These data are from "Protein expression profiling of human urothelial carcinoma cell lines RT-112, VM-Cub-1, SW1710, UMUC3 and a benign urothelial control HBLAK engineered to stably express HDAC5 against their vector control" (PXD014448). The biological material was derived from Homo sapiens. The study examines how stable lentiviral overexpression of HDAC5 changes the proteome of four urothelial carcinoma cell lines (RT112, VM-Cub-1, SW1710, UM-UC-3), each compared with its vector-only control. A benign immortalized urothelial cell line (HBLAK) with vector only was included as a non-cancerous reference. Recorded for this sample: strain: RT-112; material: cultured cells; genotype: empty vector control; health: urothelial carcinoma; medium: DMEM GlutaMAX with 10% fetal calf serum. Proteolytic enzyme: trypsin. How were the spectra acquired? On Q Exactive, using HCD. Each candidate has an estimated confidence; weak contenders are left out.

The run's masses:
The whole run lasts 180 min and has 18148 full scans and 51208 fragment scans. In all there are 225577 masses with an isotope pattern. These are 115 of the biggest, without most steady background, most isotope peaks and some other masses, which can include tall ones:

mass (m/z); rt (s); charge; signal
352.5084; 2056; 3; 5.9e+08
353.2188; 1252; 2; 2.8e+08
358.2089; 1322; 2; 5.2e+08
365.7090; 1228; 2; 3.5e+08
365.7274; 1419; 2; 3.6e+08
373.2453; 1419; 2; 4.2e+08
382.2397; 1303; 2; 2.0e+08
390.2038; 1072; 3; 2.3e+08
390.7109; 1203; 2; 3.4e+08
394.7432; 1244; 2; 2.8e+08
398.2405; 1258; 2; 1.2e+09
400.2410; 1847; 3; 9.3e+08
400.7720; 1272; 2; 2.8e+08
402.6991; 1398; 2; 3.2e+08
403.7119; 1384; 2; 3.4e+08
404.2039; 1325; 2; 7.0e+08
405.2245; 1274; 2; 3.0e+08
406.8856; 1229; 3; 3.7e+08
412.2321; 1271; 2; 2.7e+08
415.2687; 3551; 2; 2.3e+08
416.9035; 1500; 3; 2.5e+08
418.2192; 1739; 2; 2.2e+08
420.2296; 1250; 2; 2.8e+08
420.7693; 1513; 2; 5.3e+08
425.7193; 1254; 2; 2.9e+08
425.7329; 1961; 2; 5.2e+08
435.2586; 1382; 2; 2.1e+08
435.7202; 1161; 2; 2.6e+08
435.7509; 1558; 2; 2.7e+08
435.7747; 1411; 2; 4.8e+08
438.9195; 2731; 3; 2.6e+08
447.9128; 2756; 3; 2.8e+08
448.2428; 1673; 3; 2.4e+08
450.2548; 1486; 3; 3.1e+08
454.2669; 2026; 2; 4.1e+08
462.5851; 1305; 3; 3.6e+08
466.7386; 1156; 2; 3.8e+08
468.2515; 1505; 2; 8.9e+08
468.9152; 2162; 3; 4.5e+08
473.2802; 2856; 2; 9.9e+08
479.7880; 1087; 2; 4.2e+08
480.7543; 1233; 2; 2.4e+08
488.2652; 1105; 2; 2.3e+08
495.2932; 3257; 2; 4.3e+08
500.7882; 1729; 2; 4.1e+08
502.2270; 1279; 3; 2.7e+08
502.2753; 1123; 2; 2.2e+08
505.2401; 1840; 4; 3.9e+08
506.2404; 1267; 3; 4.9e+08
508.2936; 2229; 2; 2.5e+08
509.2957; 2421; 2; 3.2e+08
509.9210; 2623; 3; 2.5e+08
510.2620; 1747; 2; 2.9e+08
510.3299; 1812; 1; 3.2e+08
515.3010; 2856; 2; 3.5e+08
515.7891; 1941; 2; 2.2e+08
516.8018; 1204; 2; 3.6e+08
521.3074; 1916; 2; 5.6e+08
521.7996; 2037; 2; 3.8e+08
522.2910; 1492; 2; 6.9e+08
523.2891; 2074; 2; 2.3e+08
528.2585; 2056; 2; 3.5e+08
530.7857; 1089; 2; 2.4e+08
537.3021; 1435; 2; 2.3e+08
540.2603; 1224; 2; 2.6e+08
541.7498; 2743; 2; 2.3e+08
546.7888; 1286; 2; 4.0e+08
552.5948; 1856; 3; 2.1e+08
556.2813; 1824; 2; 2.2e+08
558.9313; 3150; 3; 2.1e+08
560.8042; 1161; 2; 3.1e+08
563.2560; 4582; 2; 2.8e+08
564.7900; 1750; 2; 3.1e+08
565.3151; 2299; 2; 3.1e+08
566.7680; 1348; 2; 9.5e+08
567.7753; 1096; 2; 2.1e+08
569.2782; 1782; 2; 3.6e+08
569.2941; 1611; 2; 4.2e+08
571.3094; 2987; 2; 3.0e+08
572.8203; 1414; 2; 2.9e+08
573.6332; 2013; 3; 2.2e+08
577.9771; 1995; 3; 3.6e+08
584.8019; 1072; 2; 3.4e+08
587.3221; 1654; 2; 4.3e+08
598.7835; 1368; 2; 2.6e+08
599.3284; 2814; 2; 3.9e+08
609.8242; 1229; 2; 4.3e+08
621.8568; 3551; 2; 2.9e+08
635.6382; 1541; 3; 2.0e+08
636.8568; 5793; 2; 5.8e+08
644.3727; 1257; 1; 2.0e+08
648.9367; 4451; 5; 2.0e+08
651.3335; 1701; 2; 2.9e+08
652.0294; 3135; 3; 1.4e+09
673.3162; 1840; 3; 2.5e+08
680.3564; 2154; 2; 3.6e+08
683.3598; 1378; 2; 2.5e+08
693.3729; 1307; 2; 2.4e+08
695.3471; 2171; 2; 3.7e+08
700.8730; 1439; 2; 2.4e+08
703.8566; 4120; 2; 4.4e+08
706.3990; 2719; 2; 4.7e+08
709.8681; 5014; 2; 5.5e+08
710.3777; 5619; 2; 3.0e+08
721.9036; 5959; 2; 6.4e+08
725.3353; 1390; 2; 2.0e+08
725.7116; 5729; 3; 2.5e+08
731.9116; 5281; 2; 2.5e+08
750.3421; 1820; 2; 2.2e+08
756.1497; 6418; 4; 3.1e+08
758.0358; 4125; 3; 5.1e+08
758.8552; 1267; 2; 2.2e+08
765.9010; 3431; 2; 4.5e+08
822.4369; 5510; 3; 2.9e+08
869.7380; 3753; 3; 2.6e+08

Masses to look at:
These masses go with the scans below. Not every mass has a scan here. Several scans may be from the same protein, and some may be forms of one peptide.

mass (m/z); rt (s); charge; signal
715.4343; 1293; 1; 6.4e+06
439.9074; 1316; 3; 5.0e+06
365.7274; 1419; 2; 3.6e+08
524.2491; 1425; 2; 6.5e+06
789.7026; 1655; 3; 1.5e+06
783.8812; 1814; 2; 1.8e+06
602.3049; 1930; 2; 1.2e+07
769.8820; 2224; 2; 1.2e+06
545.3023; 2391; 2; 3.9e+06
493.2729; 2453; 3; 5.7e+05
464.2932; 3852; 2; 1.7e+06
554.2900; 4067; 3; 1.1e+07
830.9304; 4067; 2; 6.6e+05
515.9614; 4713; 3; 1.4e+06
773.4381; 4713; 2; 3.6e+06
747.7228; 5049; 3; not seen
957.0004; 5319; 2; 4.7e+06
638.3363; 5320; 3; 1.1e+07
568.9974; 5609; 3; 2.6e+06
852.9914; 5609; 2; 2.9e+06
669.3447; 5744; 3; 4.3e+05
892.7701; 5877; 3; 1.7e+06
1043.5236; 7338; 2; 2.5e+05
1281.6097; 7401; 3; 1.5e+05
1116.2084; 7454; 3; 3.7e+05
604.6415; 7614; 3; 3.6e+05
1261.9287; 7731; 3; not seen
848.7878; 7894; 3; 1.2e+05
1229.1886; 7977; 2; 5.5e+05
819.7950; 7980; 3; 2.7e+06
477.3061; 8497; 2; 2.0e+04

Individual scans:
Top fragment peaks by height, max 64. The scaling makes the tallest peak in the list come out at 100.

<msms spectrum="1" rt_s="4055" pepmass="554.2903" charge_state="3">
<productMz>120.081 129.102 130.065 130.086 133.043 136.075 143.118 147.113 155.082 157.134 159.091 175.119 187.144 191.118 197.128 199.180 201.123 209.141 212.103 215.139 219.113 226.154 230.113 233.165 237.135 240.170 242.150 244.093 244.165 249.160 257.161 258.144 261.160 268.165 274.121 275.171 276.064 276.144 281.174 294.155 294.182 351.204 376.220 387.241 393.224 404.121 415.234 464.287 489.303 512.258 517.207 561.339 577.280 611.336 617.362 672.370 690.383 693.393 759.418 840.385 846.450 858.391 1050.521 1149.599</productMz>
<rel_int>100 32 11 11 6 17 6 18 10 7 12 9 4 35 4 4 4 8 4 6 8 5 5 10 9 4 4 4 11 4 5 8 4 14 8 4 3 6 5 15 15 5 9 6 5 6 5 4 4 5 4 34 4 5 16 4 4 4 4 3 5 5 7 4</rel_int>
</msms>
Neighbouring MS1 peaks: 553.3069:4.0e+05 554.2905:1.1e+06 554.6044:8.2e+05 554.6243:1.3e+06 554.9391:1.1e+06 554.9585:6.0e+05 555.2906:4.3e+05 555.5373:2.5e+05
Peak annotations:
y1	147.113
y2	294.182
y4	464.287
y5	561.339
y5^2+	281.174
y6	690.383
y9	1050.521
y10	1149.599
b2	219.113
b5	512.258
b6	611.336
b8	858.391
y1-H2O	129.102
y1-NH3	130.086
y6-H2O	672.370
b8-H2O	840.385
a2	191.118
internal-PG	155.082
internal-VH-CO	209.141
internal-LF-CO	233.165
internal-VH	237.135
internal-LF	261.160
internal-PGL	268.165
internal-GVH	294.155
internal-GVHV	393.224
internal-PGLF	415.234
imm(F)	120.081
imm(C(cam))	133.043
Putative peptide: AFGVHVSC(+57.02)IEPGLFK
ID confidence: 99%
Probably co-isolated: IC(+57.02)DQWDNLGALTQK/3 at m/z 554.60, with b2 274.121, y2 275.171, y3 376.220, y4 489.303, b4 517.207, y6 617.362

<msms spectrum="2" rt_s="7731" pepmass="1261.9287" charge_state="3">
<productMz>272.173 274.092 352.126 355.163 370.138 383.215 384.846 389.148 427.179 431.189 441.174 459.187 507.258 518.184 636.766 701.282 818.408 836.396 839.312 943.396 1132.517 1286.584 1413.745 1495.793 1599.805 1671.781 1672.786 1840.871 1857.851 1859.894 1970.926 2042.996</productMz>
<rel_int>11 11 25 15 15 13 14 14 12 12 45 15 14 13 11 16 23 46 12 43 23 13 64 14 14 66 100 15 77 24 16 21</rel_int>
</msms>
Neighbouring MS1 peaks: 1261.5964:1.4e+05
Peak annotations:
y3	383.215
y9	1132.517
y14	1671.781
y14^2+	836.396
y16	1857.851
y17	1970.926
b6	459.187
b5-H2O	370.138
b6-H2O	441.174
a6	431.189
internal-PEQ	355.163
internal-EC(+57.02)V	389.148
y14 M+1	1672.786
Putative peptide: EGGSGAPEQAEC(+57.02)VELLLALGEPAEELC(+57.02)EEFLAHAR isolated at M+2
ID confidence: 60%
Next best: something unlisted [40%]

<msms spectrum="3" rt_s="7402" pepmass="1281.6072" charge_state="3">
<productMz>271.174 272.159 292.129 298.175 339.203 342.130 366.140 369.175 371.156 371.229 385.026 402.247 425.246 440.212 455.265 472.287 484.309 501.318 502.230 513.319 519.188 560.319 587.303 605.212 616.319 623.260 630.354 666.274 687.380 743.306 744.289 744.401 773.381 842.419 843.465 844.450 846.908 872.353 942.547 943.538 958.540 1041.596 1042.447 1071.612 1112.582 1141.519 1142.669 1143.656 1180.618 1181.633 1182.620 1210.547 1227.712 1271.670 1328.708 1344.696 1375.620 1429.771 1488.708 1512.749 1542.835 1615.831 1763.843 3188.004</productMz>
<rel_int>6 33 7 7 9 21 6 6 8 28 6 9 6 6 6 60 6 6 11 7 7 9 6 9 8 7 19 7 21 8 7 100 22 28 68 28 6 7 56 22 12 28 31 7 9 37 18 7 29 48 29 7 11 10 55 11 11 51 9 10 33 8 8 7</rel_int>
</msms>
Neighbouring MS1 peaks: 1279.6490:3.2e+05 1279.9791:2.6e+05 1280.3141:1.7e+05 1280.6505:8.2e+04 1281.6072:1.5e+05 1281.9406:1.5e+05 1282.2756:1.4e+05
Peak annotations:
y4	472.287
y6	630.354
y7	687.380
y8	744.401
y9	843.465
y10	942.547
y11	1041.596
y12	1142.669
y14	1328.708
y15	1429.771
y16	1542.835
b8	872.353
b10	1042.447
b11	1141.519
b13	1375.620
b14	1488.708
y2-NH3	271.174
y4-NH3	455.265
y17-H2O^2+	844.450
y30-H2O^2+	1512.749
y34-NH3^2+	1763.843
b6-H2O	623.260
b12-H2O	1210.547
a3	272.159
internal-PED	342.130
Putative peptide: LGEPEDC(+57.02)AGIVSFLC(+57.02)SEDASYITGETVVVGGGTPSRL
ID confidence: 90%

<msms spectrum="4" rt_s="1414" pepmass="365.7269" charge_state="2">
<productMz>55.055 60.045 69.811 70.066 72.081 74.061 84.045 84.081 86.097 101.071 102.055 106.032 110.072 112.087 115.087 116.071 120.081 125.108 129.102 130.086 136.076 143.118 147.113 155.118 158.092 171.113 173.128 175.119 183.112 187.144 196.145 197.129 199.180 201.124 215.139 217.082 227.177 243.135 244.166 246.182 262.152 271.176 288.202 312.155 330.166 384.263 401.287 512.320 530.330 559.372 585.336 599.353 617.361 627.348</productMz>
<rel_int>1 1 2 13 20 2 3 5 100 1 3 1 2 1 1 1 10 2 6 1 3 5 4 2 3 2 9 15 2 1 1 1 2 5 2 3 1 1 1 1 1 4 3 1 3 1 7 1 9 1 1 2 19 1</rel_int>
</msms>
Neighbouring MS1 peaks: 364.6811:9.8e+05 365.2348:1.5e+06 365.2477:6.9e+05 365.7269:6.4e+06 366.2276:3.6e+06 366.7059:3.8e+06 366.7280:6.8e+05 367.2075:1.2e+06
Peak annotations:
y1	147.113
y5	530.330
y6	617.361
b2	201.124
y1-H2O	129.102
y1-NH3	130.086
y6-H2O	599.353
b2-H2O	183.112
a2	173.128
a3	244.166
imm(S)	60.045
imm(Q-NH3)	84.045
imm(K-NH3)	84.081
imm(L/I)	86.097
imm(Q)	101.071
Putative peptide: LSALQAK
ID confidence: 30%
Next best: LSNLVGK [25%]; something unlisted [45%]

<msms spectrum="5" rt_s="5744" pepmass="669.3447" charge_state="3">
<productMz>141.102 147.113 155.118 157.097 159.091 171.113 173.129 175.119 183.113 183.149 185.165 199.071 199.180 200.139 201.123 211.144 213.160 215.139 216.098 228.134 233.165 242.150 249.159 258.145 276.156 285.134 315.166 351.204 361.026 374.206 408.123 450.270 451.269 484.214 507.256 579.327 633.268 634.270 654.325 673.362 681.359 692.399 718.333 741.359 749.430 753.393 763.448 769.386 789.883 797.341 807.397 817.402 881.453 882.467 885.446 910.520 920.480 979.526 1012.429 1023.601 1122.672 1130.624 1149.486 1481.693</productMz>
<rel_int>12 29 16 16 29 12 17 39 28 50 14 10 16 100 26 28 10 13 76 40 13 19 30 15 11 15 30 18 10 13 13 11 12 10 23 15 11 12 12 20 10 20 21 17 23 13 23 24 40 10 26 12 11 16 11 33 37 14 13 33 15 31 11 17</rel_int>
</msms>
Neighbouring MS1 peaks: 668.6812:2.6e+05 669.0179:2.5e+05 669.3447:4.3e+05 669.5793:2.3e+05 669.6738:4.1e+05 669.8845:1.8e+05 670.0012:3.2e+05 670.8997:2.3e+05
Peak annotations:
y1	147.113
y2	276.156
y11^2+	741.359
y12^2+	789.883
b2	228.134
y2-H2O	258.145
b13-H2O^2+	807.397
a2	200.139
imm(W)	159.091
Putative peptide: NIISPPWDFREFEVEK
ID confidence: 90%

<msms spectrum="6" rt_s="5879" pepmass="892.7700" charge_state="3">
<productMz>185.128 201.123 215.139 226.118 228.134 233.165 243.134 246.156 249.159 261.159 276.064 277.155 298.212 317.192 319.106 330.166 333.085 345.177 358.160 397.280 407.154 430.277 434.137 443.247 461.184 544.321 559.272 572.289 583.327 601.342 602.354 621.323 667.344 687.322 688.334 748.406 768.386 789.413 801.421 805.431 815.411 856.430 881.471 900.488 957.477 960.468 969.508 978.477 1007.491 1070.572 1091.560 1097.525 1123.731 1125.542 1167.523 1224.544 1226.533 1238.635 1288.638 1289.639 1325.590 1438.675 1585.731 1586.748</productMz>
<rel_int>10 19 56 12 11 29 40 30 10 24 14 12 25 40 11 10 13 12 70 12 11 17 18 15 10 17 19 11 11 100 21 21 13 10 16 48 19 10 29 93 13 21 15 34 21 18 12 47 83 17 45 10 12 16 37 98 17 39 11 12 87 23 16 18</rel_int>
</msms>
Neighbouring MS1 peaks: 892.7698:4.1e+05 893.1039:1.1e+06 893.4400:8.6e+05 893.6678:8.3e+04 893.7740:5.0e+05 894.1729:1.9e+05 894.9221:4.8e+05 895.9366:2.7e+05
Peak annotations:
y2	246.156
y3	317.192
y4	430.277
y5	544.321
y6	601.342
y7	748.406
y8	805.431
y10	1007.491
y11	1167.523
y12	1224.544
y13	1325.590
y14	1438.675
y15	1585.731
b2	243.134
b3	358.160
b5	572.289
b6	687.322
b7	815.411
b8	978.477
b9	1091.560
b10	1238.635
b8-H2O	960.468
a2	215.139
a3	330.166
internal-NL	228.134
internal-IF-CO	233.165
internal-YI-CO	249.159
internal-IF	261.159
internal-C(+57.02)D	276.064
internal-YI	277.155
internal-TGC(+57.02)	319.106
internal-GC(+57.02)D	333.085
internal-TDK	345.177
internal-DSGF	407.154
internal-TGC(+57.02)D	434.137
y15 M+1	1586.748
Putative peptide: IEDITDKYIFITGC(+57.02)DSGFGNLAAR
ID confidence: 99%
Probably co-isolated: ALIVVPYAEGVIPDEAK/2 at m/z 892.50, with b2 185.128, b3 298.212, b4 397.280, y5 559.272, y12 1288.638

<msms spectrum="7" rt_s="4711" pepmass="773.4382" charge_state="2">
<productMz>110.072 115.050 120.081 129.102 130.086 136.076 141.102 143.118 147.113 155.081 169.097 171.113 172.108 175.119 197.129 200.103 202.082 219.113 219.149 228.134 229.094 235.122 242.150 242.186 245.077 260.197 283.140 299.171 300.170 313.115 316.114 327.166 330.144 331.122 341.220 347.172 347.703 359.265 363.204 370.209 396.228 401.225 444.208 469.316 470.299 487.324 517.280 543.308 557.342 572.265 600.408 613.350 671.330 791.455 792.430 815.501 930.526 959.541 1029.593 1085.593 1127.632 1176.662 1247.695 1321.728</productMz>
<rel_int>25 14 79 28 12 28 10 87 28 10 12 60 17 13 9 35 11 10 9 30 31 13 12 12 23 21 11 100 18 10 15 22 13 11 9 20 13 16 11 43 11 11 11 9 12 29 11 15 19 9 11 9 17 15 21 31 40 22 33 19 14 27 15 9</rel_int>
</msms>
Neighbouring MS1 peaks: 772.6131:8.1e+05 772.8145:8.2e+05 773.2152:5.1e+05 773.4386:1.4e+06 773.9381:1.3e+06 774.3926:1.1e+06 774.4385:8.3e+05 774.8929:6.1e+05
Peak annotations:
y1	147.113
y2	260.197
y3	359.265
y4	487.324
y5	600.408
y8	815.501
y9	930.526
y10	1029.593
y11	1176.662
y12	1247.695
b2	171.113
b3	299.171
b4	370.209
b5	517.280
y1-H2O	129.102
y1-NH3	130.086
y2-H2O	242.186
y4-H2O	469.316
y4-NH3	470.299
a2	143.118
internal-QA-CO	172.108
internal-QA	200.103
internal-AF	219.113
internal-VQ	228.134
internal-IQ	242.150
internal-DGSA	331.122
internal-IQV	341.220
internal-QAF	347.172
imm(F)	120.081
Putative peptide: AVQAFVDGSAIQVLK
ID confidence: 99%

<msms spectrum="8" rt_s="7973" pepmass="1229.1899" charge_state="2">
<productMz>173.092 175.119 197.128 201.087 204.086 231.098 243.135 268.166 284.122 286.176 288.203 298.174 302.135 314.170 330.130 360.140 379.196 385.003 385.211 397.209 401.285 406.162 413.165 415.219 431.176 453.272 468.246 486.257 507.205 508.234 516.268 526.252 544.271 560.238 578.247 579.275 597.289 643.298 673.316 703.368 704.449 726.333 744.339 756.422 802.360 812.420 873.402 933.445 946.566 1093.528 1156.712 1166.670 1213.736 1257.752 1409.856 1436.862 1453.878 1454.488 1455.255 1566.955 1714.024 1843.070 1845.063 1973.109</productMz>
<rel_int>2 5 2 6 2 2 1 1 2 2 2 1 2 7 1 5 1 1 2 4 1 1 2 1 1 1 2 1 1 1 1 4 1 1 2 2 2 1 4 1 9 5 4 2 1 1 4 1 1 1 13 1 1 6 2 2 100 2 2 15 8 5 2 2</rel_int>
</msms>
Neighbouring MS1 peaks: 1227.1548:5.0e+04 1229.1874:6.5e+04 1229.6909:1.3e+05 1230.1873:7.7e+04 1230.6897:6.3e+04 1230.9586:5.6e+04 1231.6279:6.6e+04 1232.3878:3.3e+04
Peak annotations:
y1	175.119
y2	288.203
y3	401.285
y6	704.449
y8	946.566
y10	1156.712
y11	1257.752
y13	1453.878
y14	1566.955
y15	1714.024
y16	1843.070
b2	201.087
b3	314.170
b4	385.211
b5	486.257
b7	744.339
y13-NH3	1436.862
b5-H2O	468.246
b6-H2O	597.289
b7-H2O	726.333
b8-H2O	873.402
a2	173.092
a3	286.176
internal-PV	197.128
internal-TE	231.098
internal-EL	243.135
internal-ATE-H2O	284.122
internal-PVT	298.174
internal-ATE	302.135
internal-TEE	360.140
internal-EEF	406.162
internal-ELAT	415.219
internal-ATEE	431.176
internal-PILE	453.272
internal-TEEF	507.205
Putative peptide: AELATEEFLPVTPILEGFVILR
ID confidence: 99%

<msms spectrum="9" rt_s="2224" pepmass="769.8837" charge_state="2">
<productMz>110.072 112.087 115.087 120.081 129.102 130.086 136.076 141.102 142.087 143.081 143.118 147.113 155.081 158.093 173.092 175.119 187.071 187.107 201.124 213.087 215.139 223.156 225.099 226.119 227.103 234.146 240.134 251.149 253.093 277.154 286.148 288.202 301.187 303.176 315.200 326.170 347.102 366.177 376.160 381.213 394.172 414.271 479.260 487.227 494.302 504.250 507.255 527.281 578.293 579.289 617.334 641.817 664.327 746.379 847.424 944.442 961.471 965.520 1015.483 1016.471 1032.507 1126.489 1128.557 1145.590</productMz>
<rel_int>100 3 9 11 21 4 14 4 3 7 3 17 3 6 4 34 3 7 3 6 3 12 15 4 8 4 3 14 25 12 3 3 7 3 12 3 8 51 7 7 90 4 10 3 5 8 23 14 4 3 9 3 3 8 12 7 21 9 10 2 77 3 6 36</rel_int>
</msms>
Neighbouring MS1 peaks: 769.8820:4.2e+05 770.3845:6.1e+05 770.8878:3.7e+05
Peak annotations:
y1	175.119
y2	303.176
y4	504.250
y5	617.334
y6	746.379
y7	847.424
y8	961.471
y9	1032.507
y10	1145.590
b1	142.087
b3	394.172
b4	507.255
b5	578.293
y1-NH3	158.093
y2-NH3	286.148
y4-NH3	487.227
y8-NH3	944.442
y9-NH3	1015.483
y10-NH3	1128.557
b3-H2O	376.160
a3	366.177
a4	479.260
internal-HL-CO	223.156
internal-DH-CO	225.099
internal-HL	251.149
internal-DH	253.093
imm(H)	110.072
imm(R-NH3)	112.087
Putative peptide: (+42.01)-VDHLANTEINSQR
ID confidence: 99%

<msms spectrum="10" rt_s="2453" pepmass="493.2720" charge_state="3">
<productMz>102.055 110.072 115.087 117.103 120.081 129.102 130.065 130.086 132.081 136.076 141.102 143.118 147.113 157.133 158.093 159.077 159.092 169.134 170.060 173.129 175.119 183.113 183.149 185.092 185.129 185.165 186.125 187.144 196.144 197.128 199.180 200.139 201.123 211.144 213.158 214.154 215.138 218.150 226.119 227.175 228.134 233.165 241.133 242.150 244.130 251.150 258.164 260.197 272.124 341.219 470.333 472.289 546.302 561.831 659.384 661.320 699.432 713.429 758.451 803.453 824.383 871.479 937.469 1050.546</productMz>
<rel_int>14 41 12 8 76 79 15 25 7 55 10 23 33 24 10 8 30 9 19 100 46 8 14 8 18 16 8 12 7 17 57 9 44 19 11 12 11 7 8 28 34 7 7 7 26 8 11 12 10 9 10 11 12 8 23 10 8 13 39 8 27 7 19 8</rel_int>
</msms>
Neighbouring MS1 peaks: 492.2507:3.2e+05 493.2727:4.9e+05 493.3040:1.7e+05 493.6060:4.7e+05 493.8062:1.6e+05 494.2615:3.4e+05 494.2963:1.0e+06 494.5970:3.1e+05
Peak annotations:
y1	147.113
y4	546.302
y5	661.320
y6	824.383
y7	937.469
y8	1050.546
b2	201.123
y1-H2O	129.102
y1-NH3	130.086
b2-H2O	183.113
a2	173.129
internal-LVQ	341.219
imm(E)	102.055
imm(Y)	136.076
Putative peptide: SLVQIIYDENRK
ID confidence: 95%
Next best: SIVQIIYDENRK [5%]

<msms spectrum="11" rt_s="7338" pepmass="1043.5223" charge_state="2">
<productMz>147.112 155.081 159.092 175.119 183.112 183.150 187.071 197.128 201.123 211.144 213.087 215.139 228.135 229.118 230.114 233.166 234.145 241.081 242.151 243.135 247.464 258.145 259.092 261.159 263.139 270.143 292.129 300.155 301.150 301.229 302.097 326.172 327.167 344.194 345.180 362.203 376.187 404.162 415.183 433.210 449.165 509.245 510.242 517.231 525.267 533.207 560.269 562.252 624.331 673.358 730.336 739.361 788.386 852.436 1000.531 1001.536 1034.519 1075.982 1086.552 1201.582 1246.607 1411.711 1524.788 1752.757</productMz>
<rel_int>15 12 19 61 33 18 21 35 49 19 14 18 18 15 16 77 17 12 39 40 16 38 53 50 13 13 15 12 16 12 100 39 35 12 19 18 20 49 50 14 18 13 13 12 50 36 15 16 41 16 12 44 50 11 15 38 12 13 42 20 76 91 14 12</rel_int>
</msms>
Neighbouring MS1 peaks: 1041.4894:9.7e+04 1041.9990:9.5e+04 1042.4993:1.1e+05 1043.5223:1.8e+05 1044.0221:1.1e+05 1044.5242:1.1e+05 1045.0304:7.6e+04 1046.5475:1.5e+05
Peak annotations:
y1	147.112
y2	234.145
y3	362.203
y4	525.267
y5	624.331
y6	739.361
y7	852.436
y9	1086.552
y10	1201.582
y12	1411.711
y13	1524.788
b2	261.159
b3	376.187
b4	433.210
b5	562.252
y3-H2O	344.194
y3-NH3	345.180
a2	233.166
parent-H2O^2+	1034.519
internal-GEL	300.155
internal-DGE	302.097
internal-PLD	326.172
internal-LDGE	415.183
internal-PLDSF	560.269
internal-PLDSFI	673.358
Putative peptide: FLDGELPLDSFIDVYQSK
ID confidence: 99%

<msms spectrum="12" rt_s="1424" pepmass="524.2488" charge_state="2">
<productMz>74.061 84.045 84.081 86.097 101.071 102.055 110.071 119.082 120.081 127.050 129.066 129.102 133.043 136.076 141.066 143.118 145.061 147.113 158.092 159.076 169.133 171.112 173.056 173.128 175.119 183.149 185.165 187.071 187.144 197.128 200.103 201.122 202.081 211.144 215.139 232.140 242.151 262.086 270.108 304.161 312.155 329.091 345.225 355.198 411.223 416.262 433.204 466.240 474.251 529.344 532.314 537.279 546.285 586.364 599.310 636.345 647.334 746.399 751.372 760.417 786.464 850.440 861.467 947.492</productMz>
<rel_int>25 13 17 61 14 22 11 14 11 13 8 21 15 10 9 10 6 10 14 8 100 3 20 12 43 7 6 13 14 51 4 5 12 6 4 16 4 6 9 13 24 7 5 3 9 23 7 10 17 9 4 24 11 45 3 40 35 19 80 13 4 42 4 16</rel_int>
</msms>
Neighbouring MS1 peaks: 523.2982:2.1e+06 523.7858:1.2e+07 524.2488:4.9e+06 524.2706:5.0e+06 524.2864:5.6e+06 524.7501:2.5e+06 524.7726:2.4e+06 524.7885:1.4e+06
Peak annotations:
y1	175.119
y2	232.140
y3	345.225
y4	416.262
y5	529.344
y6	586.364
y7	746.399
b2	173.056
y1-NH3	158.092
a2	145.061
internal-GLA	242.151
imm(E-H2O)	84.045
imm(L/I)	86.097
imm(E)	102.055
imm(C(cam))	133.043
Putative peptide: GDEC(+57.02)GLALGR
ID confidence: 99%

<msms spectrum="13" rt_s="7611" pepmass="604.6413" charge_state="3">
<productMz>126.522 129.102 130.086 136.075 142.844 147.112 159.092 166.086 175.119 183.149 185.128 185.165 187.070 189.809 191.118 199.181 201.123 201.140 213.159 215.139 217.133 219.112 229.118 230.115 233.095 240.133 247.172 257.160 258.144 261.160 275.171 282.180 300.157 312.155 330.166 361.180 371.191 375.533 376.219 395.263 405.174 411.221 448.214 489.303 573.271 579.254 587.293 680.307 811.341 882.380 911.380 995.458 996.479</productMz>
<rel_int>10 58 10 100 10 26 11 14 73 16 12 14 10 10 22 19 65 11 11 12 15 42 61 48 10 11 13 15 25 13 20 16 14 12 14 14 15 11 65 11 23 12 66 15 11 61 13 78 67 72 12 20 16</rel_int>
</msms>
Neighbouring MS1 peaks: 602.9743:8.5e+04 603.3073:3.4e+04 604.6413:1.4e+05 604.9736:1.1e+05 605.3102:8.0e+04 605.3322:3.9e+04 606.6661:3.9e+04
Peak annotations:
y1	175.119
y3	361.180
y4	448.214
y5	579.254
y6	680.307
y7	811.341
y8	882.380
y9	995.458
b2	219.112
b4	405.174
a2	191.118
internal-ADI	300.157
internal-AADI	371.191
Putative peptide: FAADIISVLAMTMSGER
ID confidence: 99%

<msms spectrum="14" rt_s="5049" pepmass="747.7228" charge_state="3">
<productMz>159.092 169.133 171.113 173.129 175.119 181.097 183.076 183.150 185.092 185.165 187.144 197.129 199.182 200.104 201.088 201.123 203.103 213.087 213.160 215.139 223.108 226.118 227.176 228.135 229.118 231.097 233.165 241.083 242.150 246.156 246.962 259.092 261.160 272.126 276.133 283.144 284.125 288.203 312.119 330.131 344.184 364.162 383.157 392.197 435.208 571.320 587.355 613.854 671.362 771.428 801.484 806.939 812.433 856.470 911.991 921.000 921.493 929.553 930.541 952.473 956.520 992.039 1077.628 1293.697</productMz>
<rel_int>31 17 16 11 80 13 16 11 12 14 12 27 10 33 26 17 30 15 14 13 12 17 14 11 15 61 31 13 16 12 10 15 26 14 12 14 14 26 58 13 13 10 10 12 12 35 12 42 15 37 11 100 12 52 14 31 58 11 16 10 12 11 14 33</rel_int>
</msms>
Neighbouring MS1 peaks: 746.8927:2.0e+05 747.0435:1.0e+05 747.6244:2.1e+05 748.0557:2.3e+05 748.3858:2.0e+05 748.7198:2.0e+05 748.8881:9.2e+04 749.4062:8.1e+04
Peak annotations:
y1	175.119
y12^2+	613.854
y13^2+	671.362
y15^2+	771.428
y16^2+	806.939
y17^2+	856.470
y18^2+	921.000
y19^2+	956.520
y20^2+	992.039
b2	259.092
b3	330.131
y8-NH3	812.433
y18-H2O^2+	911.991
b2-H2O	241.083
b3-H2O	312.119
b4-H2O	383.157
a2	231.097
internal-VA	171.113
internal-SL-CO	173.129
internal-EA-H2O	183.076
internal-II-CO	199.182
internal-EA	201.088
internal-SL	201.123
internal-II	227.176
internal-NI	228.135
internal-EV	229.118
internal-EAA	272.126
Putative peptide: EEAAEVASLDVANIISGSGRPR
ID confidence: 90%

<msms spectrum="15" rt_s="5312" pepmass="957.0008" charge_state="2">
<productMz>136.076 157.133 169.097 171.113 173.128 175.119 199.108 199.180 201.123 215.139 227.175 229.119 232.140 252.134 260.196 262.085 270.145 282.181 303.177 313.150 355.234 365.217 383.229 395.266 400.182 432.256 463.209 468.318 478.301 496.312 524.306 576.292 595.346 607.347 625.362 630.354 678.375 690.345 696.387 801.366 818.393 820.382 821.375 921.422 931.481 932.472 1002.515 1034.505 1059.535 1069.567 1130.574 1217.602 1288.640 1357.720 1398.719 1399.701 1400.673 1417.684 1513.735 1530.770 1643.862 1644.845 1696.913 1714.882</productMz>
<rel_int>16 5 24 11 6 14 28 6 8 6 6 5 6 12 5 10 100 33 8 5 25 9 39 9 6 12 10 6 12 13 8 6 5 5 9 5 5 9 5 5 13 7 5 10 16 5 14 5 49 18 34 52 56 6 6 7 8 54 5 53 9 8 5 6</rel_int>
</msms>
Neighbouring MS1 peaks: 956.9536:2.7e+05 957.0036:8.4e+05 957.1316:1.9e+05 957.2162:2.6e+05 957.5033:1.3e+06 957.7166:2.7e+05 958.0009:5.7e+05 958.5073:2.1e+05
Peak annotations:
y1	175.119
y2	232.140
y3	303.177
y4	463.209
y5	576.292
y7	818.393
y8	931.481
y9	1002.515
y10	1059.535
y11	1130.574
y12	1217.602
y13	1288.640
y14	1417.684
y15	1530.770
y16	1643.862
y17	1714.882
b2	199.108
b3	270.145
b4	383.229
b5	496.312
b7	696.387
y7-NH3	801.366
y15-NH3	1513.735
b3-H2O	252.134
b4-H2O	365.217
b5-H2O	478.301
b6-H2O	607.347
a2	171.113
a4	355.234
a5	468.318
internal-PA	169.097
internal-IL-CO	199.180
internal-IL	227.175
internal-PAI	282.181
internal-PAIL	395.266
internal-PAILE	524.306
internal-PAILEA	595.346
Putative peptide: TPAILEASAGAIQNLC(+57.02)AGR
ID confidence: 99%

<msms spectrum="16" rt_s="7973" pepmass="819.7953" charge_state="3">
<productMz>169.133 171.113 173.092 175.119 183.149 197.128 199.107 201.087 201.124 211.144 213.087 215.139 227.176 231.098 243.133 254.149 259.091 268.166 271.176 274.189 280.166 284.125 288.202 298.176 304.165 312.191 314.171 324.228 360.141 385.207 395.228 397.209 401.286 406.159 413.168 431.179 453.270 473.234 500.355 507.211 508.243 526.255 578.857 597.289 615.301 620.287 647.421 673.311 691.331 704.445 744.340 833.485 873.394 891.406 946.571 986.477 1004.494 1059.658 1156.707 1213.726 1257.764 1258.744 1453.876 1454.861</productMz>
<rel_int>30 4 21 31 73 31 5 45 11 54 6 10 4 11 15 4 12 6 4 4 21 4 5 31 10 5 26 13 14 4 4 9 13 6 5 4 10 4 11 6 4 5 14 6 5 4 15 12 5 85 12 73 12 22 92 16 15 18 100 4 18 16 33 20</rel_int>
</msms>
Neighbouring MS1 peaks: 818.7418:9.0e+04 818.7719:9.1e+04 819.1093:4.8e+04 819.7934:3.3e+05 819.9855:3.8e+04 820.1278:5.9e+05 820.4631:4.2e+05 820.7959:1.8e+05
Same neutral mass as scan 8, in a different charge state and at about the same time. Recurring here: that scan's y1, y2, y3, y6, y8, y10, y11 and y13.
Peak annotations:
y1	175.119
y2	288.202
y3	401.286
y4	500.355
y5	647.421
y6	704.445
y7	833.485
y8	946.571
y9	1059.658
y10	1156.707
y10^2+	578.857
y11	1257.764
y13	1453.876
b2	201.087
b3	314.171
b4	385.207
b6	615.301
b7	744.340
b8	891.406
b9	1004.494
y2-NH3	271.176
b6-H2O	597.289
b8-H2O	873.394
b9-H2O	986.477
a2	173.092
internal-PV-CO	169.133
internal-TP-CO	171.113
internal-LP-CO	183.149
internal-PV	197.128
internal-TP	199.107
internal-VT	201.124
internal-LP	211.144
internal-TE-H2O	213.087
internal-EL-CO	215.139
internal-IL	227.176
internal-TE	231.098
internal-EL	243.133
internal-EE	259.091
internal-PVT-H2O	280.166
internal-PVT	298.176
internal-GFV	304.165
internal-TPI	312.191
internal-PIL	324.228
internal-TEE	360.141
internal-PVTP	395.228
internal-EEF	406.159
internal-ATEE	431.179
internal-PILE	453.270
internal-TEEF	507.211
Putative peptide: AELATEEFLPVTPILEGFVILR
ID confidence: 99%

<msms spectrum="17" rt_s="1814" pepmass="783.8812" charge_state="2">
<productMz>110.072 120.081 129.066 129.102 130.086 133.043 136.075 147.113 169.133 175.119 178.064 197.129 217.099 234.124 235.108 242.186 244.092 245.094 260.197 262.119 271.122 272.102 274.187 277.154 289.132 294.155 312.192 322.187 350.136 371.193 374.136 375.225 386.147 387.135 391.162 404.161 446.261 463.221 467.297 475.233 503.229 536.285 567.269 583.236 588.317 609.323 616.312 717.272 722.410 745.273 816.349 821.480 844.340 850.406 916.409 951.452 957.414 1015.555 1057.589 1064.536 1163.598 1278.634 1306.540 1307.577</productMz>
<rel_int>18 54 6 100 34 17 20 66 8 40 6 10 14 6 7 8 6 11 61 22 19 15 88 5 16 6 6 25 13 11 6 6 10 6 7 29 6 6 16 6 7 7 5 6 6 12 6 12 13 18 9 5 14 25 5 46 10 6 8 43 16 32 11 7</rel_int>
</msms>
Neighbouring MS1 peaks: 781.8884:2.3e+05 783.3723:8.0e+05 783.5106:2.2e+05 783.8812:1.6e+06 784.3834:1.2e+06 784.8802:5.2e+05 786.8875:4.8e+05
Peak annotations:
y1	175.119
y2	274.187
y4	536.285
y7	850.406
y8	951.452
y9	1064.536
y10	1163.598
y11	1278.634
b2	289.132
b3	404.161
b4	503.229
b5	616.312
b2-H2O	271.122
b3-H2O	386.147
b3-NH3	387.135
a1	133.043
a4	475.233
a5	588.317
imm(F)	120.081
Putative peptide: C(+57.02)KDVLTGQEFDVR
ID confidence: 99%

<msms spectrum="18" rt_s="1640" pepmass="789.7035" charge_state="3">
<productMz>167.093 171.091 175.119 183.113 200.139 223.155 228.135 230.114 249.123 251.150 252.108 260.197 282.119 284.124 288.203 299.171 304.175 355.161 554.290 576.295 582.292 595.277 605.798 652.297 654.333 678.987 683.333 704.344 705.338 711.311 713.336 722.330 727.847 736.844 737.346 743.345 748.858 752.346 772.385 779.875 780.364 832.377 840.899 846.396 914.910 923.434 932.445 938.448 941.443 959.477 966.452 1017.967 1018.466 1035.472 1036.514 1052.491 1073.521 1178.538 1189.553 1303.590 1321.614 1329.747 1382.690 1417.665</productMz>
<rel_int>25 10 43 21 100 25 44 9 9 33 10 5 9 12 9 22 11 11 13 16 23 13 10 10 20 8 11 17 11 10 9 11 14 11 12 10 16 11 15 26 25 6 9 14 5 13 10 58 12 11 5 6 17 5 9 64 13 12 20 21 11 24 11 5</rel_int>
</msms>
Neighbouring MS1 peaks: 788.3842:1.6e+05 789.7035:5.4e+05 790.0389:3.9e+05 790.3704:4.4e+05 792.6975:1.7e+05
Peak annotations: none made
Putative peptide: no peptide assigned

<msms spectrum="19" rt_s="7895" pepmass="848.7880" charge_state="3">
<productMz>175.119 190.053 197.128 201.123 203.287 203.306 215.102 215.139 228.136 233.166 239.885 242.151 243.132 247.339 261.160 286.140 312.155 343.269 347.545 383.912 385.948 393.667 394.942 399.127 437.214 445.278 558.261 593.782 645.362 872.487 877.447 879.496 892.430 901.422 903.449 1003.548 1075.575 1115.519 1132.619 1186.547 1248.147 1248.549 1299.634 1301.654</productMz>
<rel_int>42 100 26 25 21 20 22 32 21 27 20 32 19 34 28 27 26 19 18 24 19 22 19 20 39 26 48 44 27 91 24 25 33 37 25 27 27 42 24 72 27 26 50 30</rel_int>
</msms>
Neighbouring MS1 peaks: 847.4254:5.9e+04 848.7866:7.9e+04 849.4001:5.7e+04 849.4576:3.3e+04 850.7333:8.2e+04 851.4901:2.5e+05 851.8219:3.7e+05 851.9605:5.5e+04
Peak annotations:
y4	445.278
y6	645.362
y8	872.487
b7	901.422
b9	1115.519
b9^2+	558.261
b10	1186.547
b10^2+	593.782
b11	1299.634
internal-DGL	286.140
Putative peptide: (+57.02)-LREC(+57.02)DGLVDALIFIVQAEIGQK
ID confidence: 35%
Next best: something unlisted [65%]

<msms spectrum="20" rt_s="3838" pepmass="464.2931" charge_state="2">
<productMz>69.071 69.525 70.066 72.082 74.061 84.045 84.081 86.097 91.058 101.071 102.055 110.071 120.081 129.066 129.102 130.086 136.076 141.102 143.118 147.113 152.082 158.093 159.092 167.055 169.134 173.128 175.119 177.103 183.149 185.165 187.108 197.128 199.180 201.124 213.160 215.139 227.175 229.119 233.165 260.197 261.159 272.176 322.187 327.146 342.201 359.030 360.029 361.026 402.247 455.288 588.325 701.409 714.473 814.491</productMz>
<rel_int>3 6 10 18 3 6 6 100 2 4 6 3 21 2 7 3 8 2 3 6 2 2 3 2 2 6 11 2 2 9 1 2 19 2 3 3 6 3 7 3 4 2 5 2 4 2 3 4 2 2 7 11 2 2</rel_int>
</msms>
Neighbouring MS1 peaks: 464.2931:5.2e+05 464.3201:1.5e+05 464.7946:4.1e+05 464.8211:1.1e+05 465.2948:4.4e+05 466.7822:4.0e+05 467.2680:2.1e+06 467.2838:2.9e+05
Peak annotations:
y1	175.119
y3	402.247
y4	588.325
y5	701.409
y6	814.491
b2	227.175
y1-NH3	158.093
a2	199.180
parent-H2O^2+	455.288
imm(L/I)	86.097
imm(W)	159.092
Putative peptide: IIIWNLR
ID confidence: 99%

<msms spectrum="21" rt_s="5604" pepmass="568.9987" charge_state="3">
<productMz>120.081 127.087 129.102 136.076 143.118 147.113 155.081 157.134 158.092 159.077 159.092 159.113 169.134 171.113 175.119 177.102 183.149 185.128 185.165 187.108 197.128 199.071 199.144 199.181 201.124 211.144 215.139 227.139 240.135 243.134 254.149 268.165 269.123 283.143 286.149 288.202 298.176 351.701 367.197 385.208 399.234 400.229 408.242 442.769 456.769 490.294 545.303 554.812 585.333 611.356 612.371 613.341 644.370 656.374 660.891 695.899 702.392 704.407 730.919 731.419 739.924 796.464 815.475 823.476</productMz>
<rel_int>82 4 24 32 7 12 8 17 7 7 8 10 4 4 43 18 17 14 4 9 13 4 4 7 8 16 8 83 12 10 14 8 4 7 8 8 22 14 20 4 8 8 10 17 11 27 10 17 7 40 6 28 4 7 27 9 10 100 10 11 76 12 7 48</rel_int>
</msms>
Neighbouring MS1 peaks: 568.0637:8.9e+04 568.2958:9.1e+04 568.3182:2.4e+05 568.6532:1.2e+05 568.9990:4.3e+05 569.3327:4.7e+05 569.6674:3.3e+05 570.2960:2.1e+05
Peak annotations:
y1	175.119
y5	613.341
y7	823.476
y8^2+	490.294
y9^2+	554.812
y10^2+	611.356
y11^2+	660.891
y12^2+	704.407
y13^2+	739.924
y14^2+	796.464
b2	227.139
b3	298.176
b4	385.208
y1-NH3	158.092
y2-NH3	286.149
y12-NH3^2+	695.899
y13-H2O^2+	730.919
b4-H2O	367.197
a2	199.144
internal-LA-CO	157.134
internal-AS	159.077
internal-SV-CO	159.113
internal-PV-CO	169.134
internal-PL-CO	183.149
internal-LA	185.128
internal-SV	187.108
internal-PV	197.128
internal-PL	211.144
internal-LE-CO	215.139
internal-LE	243.134
internal-LER	399.234
y13-H2O^2+ M+1	731.419
Putative peptide: (+42.01)-ALASVLERPLPVNQR
ID confidence: 99%

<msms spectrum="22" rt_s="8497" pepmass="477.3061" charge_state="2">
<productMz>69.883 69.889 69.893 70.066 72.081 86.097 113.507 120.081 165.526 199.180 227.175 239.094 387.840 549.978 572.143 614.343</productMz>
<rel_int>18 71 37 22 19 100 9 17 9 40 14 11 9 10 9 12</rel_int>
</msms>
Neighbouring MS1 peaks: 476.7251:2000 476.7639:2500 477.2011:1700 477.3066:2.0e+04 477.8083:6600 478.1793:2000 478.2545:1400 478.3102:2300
Peak annotations: none made
Putative peptide: not identified

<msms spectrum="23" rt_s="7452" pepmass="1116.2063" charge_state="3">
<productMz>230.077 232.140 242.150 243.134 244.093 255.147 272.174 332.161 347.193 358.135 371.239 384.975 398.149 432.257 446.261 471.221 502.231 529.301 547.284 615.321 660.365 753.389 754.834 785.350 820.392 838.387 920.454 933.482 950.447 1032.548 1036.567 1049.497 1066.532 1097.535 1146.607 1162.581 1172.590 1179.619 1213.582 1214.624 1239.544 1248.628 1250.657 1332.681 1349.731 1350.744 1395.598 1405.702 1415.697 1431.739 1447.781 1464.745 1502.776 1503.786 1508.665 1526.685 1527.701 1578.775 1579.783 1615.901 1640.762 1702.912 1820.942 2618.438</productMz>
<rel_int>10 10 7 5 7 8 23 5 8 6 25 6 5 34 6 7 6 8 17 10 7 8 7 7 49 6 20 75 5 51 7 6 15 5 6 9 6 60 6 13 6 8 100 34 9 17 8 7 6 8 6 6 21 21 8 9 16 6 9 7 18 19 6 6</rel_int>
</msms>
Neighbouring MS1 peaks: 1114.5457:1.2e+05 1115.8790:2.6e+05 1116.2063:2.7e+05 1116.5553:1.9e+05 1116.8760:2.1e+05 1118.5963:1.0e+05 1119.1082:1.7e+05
Peak annotations:
y2	232.140
y4	432.257
y5	547.284
y6	660.365
y7	820.392
y8	933.482
y9	1032.548
y10	1179.619
y11	1250.657
y12	1349.731
y13	1464.745
y14	1579.783
y16	1820.942
y21^2+	1162.581
b10	1239.544
b13	1526.685
y12-NH3	1332.681
b12-H2O	1395.598
b13-H2O	1508.665
b13-H2O^2+	754.834
a2	272.174
internal-DN	230.077
internal-LQ	242.150
internal-LE	243.134
internal-QD	244.093
internal-LC(+57.02)LD	502.231
b13 M+1	1527.701
Putative peptide: WLEDNLDHTDSSLLQDN(+0.98)VAFVLC(+57.02)LDTVGR
ID confidence: 90%
Next best: WLEDNLDHTDSSLLQDNVAFVLC(+57.02)LDTVGR isolated at M+1 [10%]

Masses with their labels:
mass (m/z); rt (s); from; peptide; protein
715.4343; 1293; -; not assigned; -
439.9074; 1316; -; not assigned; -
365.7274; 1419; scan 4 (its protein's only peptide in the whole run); LSALQAK (only a guess); FRMPD4, if the peptide is right (rests on one peptide)
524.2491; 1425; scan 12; GDEC(+57.02)GLALGR; ALDH18A1
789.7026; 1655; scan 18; not assigned; -
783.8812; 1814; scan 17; C(+57.02)KDVLTGQEFDVR; GPD2
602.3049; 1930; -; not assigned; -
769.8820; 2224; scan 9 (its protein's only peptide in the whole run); (+42.01)-VDHLANTEINSQR; PLEKHF1 (rests on one peptide)
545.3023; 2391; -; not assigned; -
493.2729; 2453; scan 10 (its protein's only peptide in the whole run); SLVQIIYDENRK; NCOR2 (or a close relative) (rests on one peptide)
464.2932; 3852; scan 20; IIIWNLR; MORC3
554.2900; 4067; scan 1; AFGVHVSC(+57.02)IEPGLFK; DHRS9
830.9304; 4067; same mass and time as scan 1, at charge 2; AFGVHVSC(+57.02)IEPGLFK; DHRS9
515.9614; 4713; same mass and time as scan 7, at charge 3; AVQAFVDGSAIQVLK; SPATS2L
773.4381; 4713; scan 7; AVQAFVDGSAIQVLK; SPATS2L
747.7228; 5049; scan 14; EEAAEVASLDVANIISGSGRPR; HIRIP3
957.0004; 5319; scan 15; TPAILEASAGAIQNLC(+57.02)AGR; CTNND1
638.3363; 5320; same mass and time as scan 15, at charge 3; TPAILEASAGAIQNLC(+57.02)AGR; CTNND1
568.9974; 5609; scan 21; (+42.01)-ALASVLERPLPVNQR; PSMB5
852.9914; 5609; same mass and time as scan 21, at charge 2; (+42.01)-ALASVLERPLPVNQR; PSMB5
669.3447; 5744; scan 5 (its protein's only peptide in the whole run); NIISPPWDFREFEVEK; CDC16 (rests on one peptide)
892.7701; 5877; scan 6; IEDITDKYIFITGC(+57.02)DSGFGNLAAR; DHRS9
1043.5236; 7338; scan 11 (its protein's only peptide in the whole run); FLDGELPLDSFIDVYQSK; VPS37B (rests on one peptide)
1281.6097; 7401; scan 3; LGEPEDC(+57.02)AGIVSFLC(+57.02)SEDASYITGETVVVGGGTPSRL; DHRS4
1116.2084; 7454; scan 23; WLEDNLDHTDSSLLQDN(+0.98)VAFVLC(+57.02)LDTVGR; NCLN
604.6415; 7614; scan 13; FAADIISVLAMTMSGER; PSMD2
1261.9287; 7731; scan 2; EGGSGAPEQAEC(+57.02)VELLLALGEPAEELC(+57.02)EEFLAHAR isolated at M+2 (uncertain); VPS51, if the peptide is right
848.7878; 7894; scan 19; (+57.02)-LREC(+57.02)DGLVDALIFIVQAEIGQK (only a guess); CTNND1, if the peptide is right
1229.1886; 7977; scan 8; AELATEEFLPVTPILEGFVILR; PSMD2
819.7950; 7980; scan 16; AELATEEFLPVTPILEGFVILR; PSMD2
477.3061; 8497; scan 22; not assigned; -

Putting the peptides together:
- Scans 1 and 6: 2 peptides of Dehydrogenase/reductase SDR family member 9 (DHRS9, Q9BPW9). These scans cover residues 24-47 and 196-210 of its 319 residues.
- Scans 8, 13 and 16: 2 peptides of 26S proteasome non-ATPase regulatory subunit 2 (PSMD2, Q13200). These scans cover residues 121-137 and 880-901 of its 908 residues.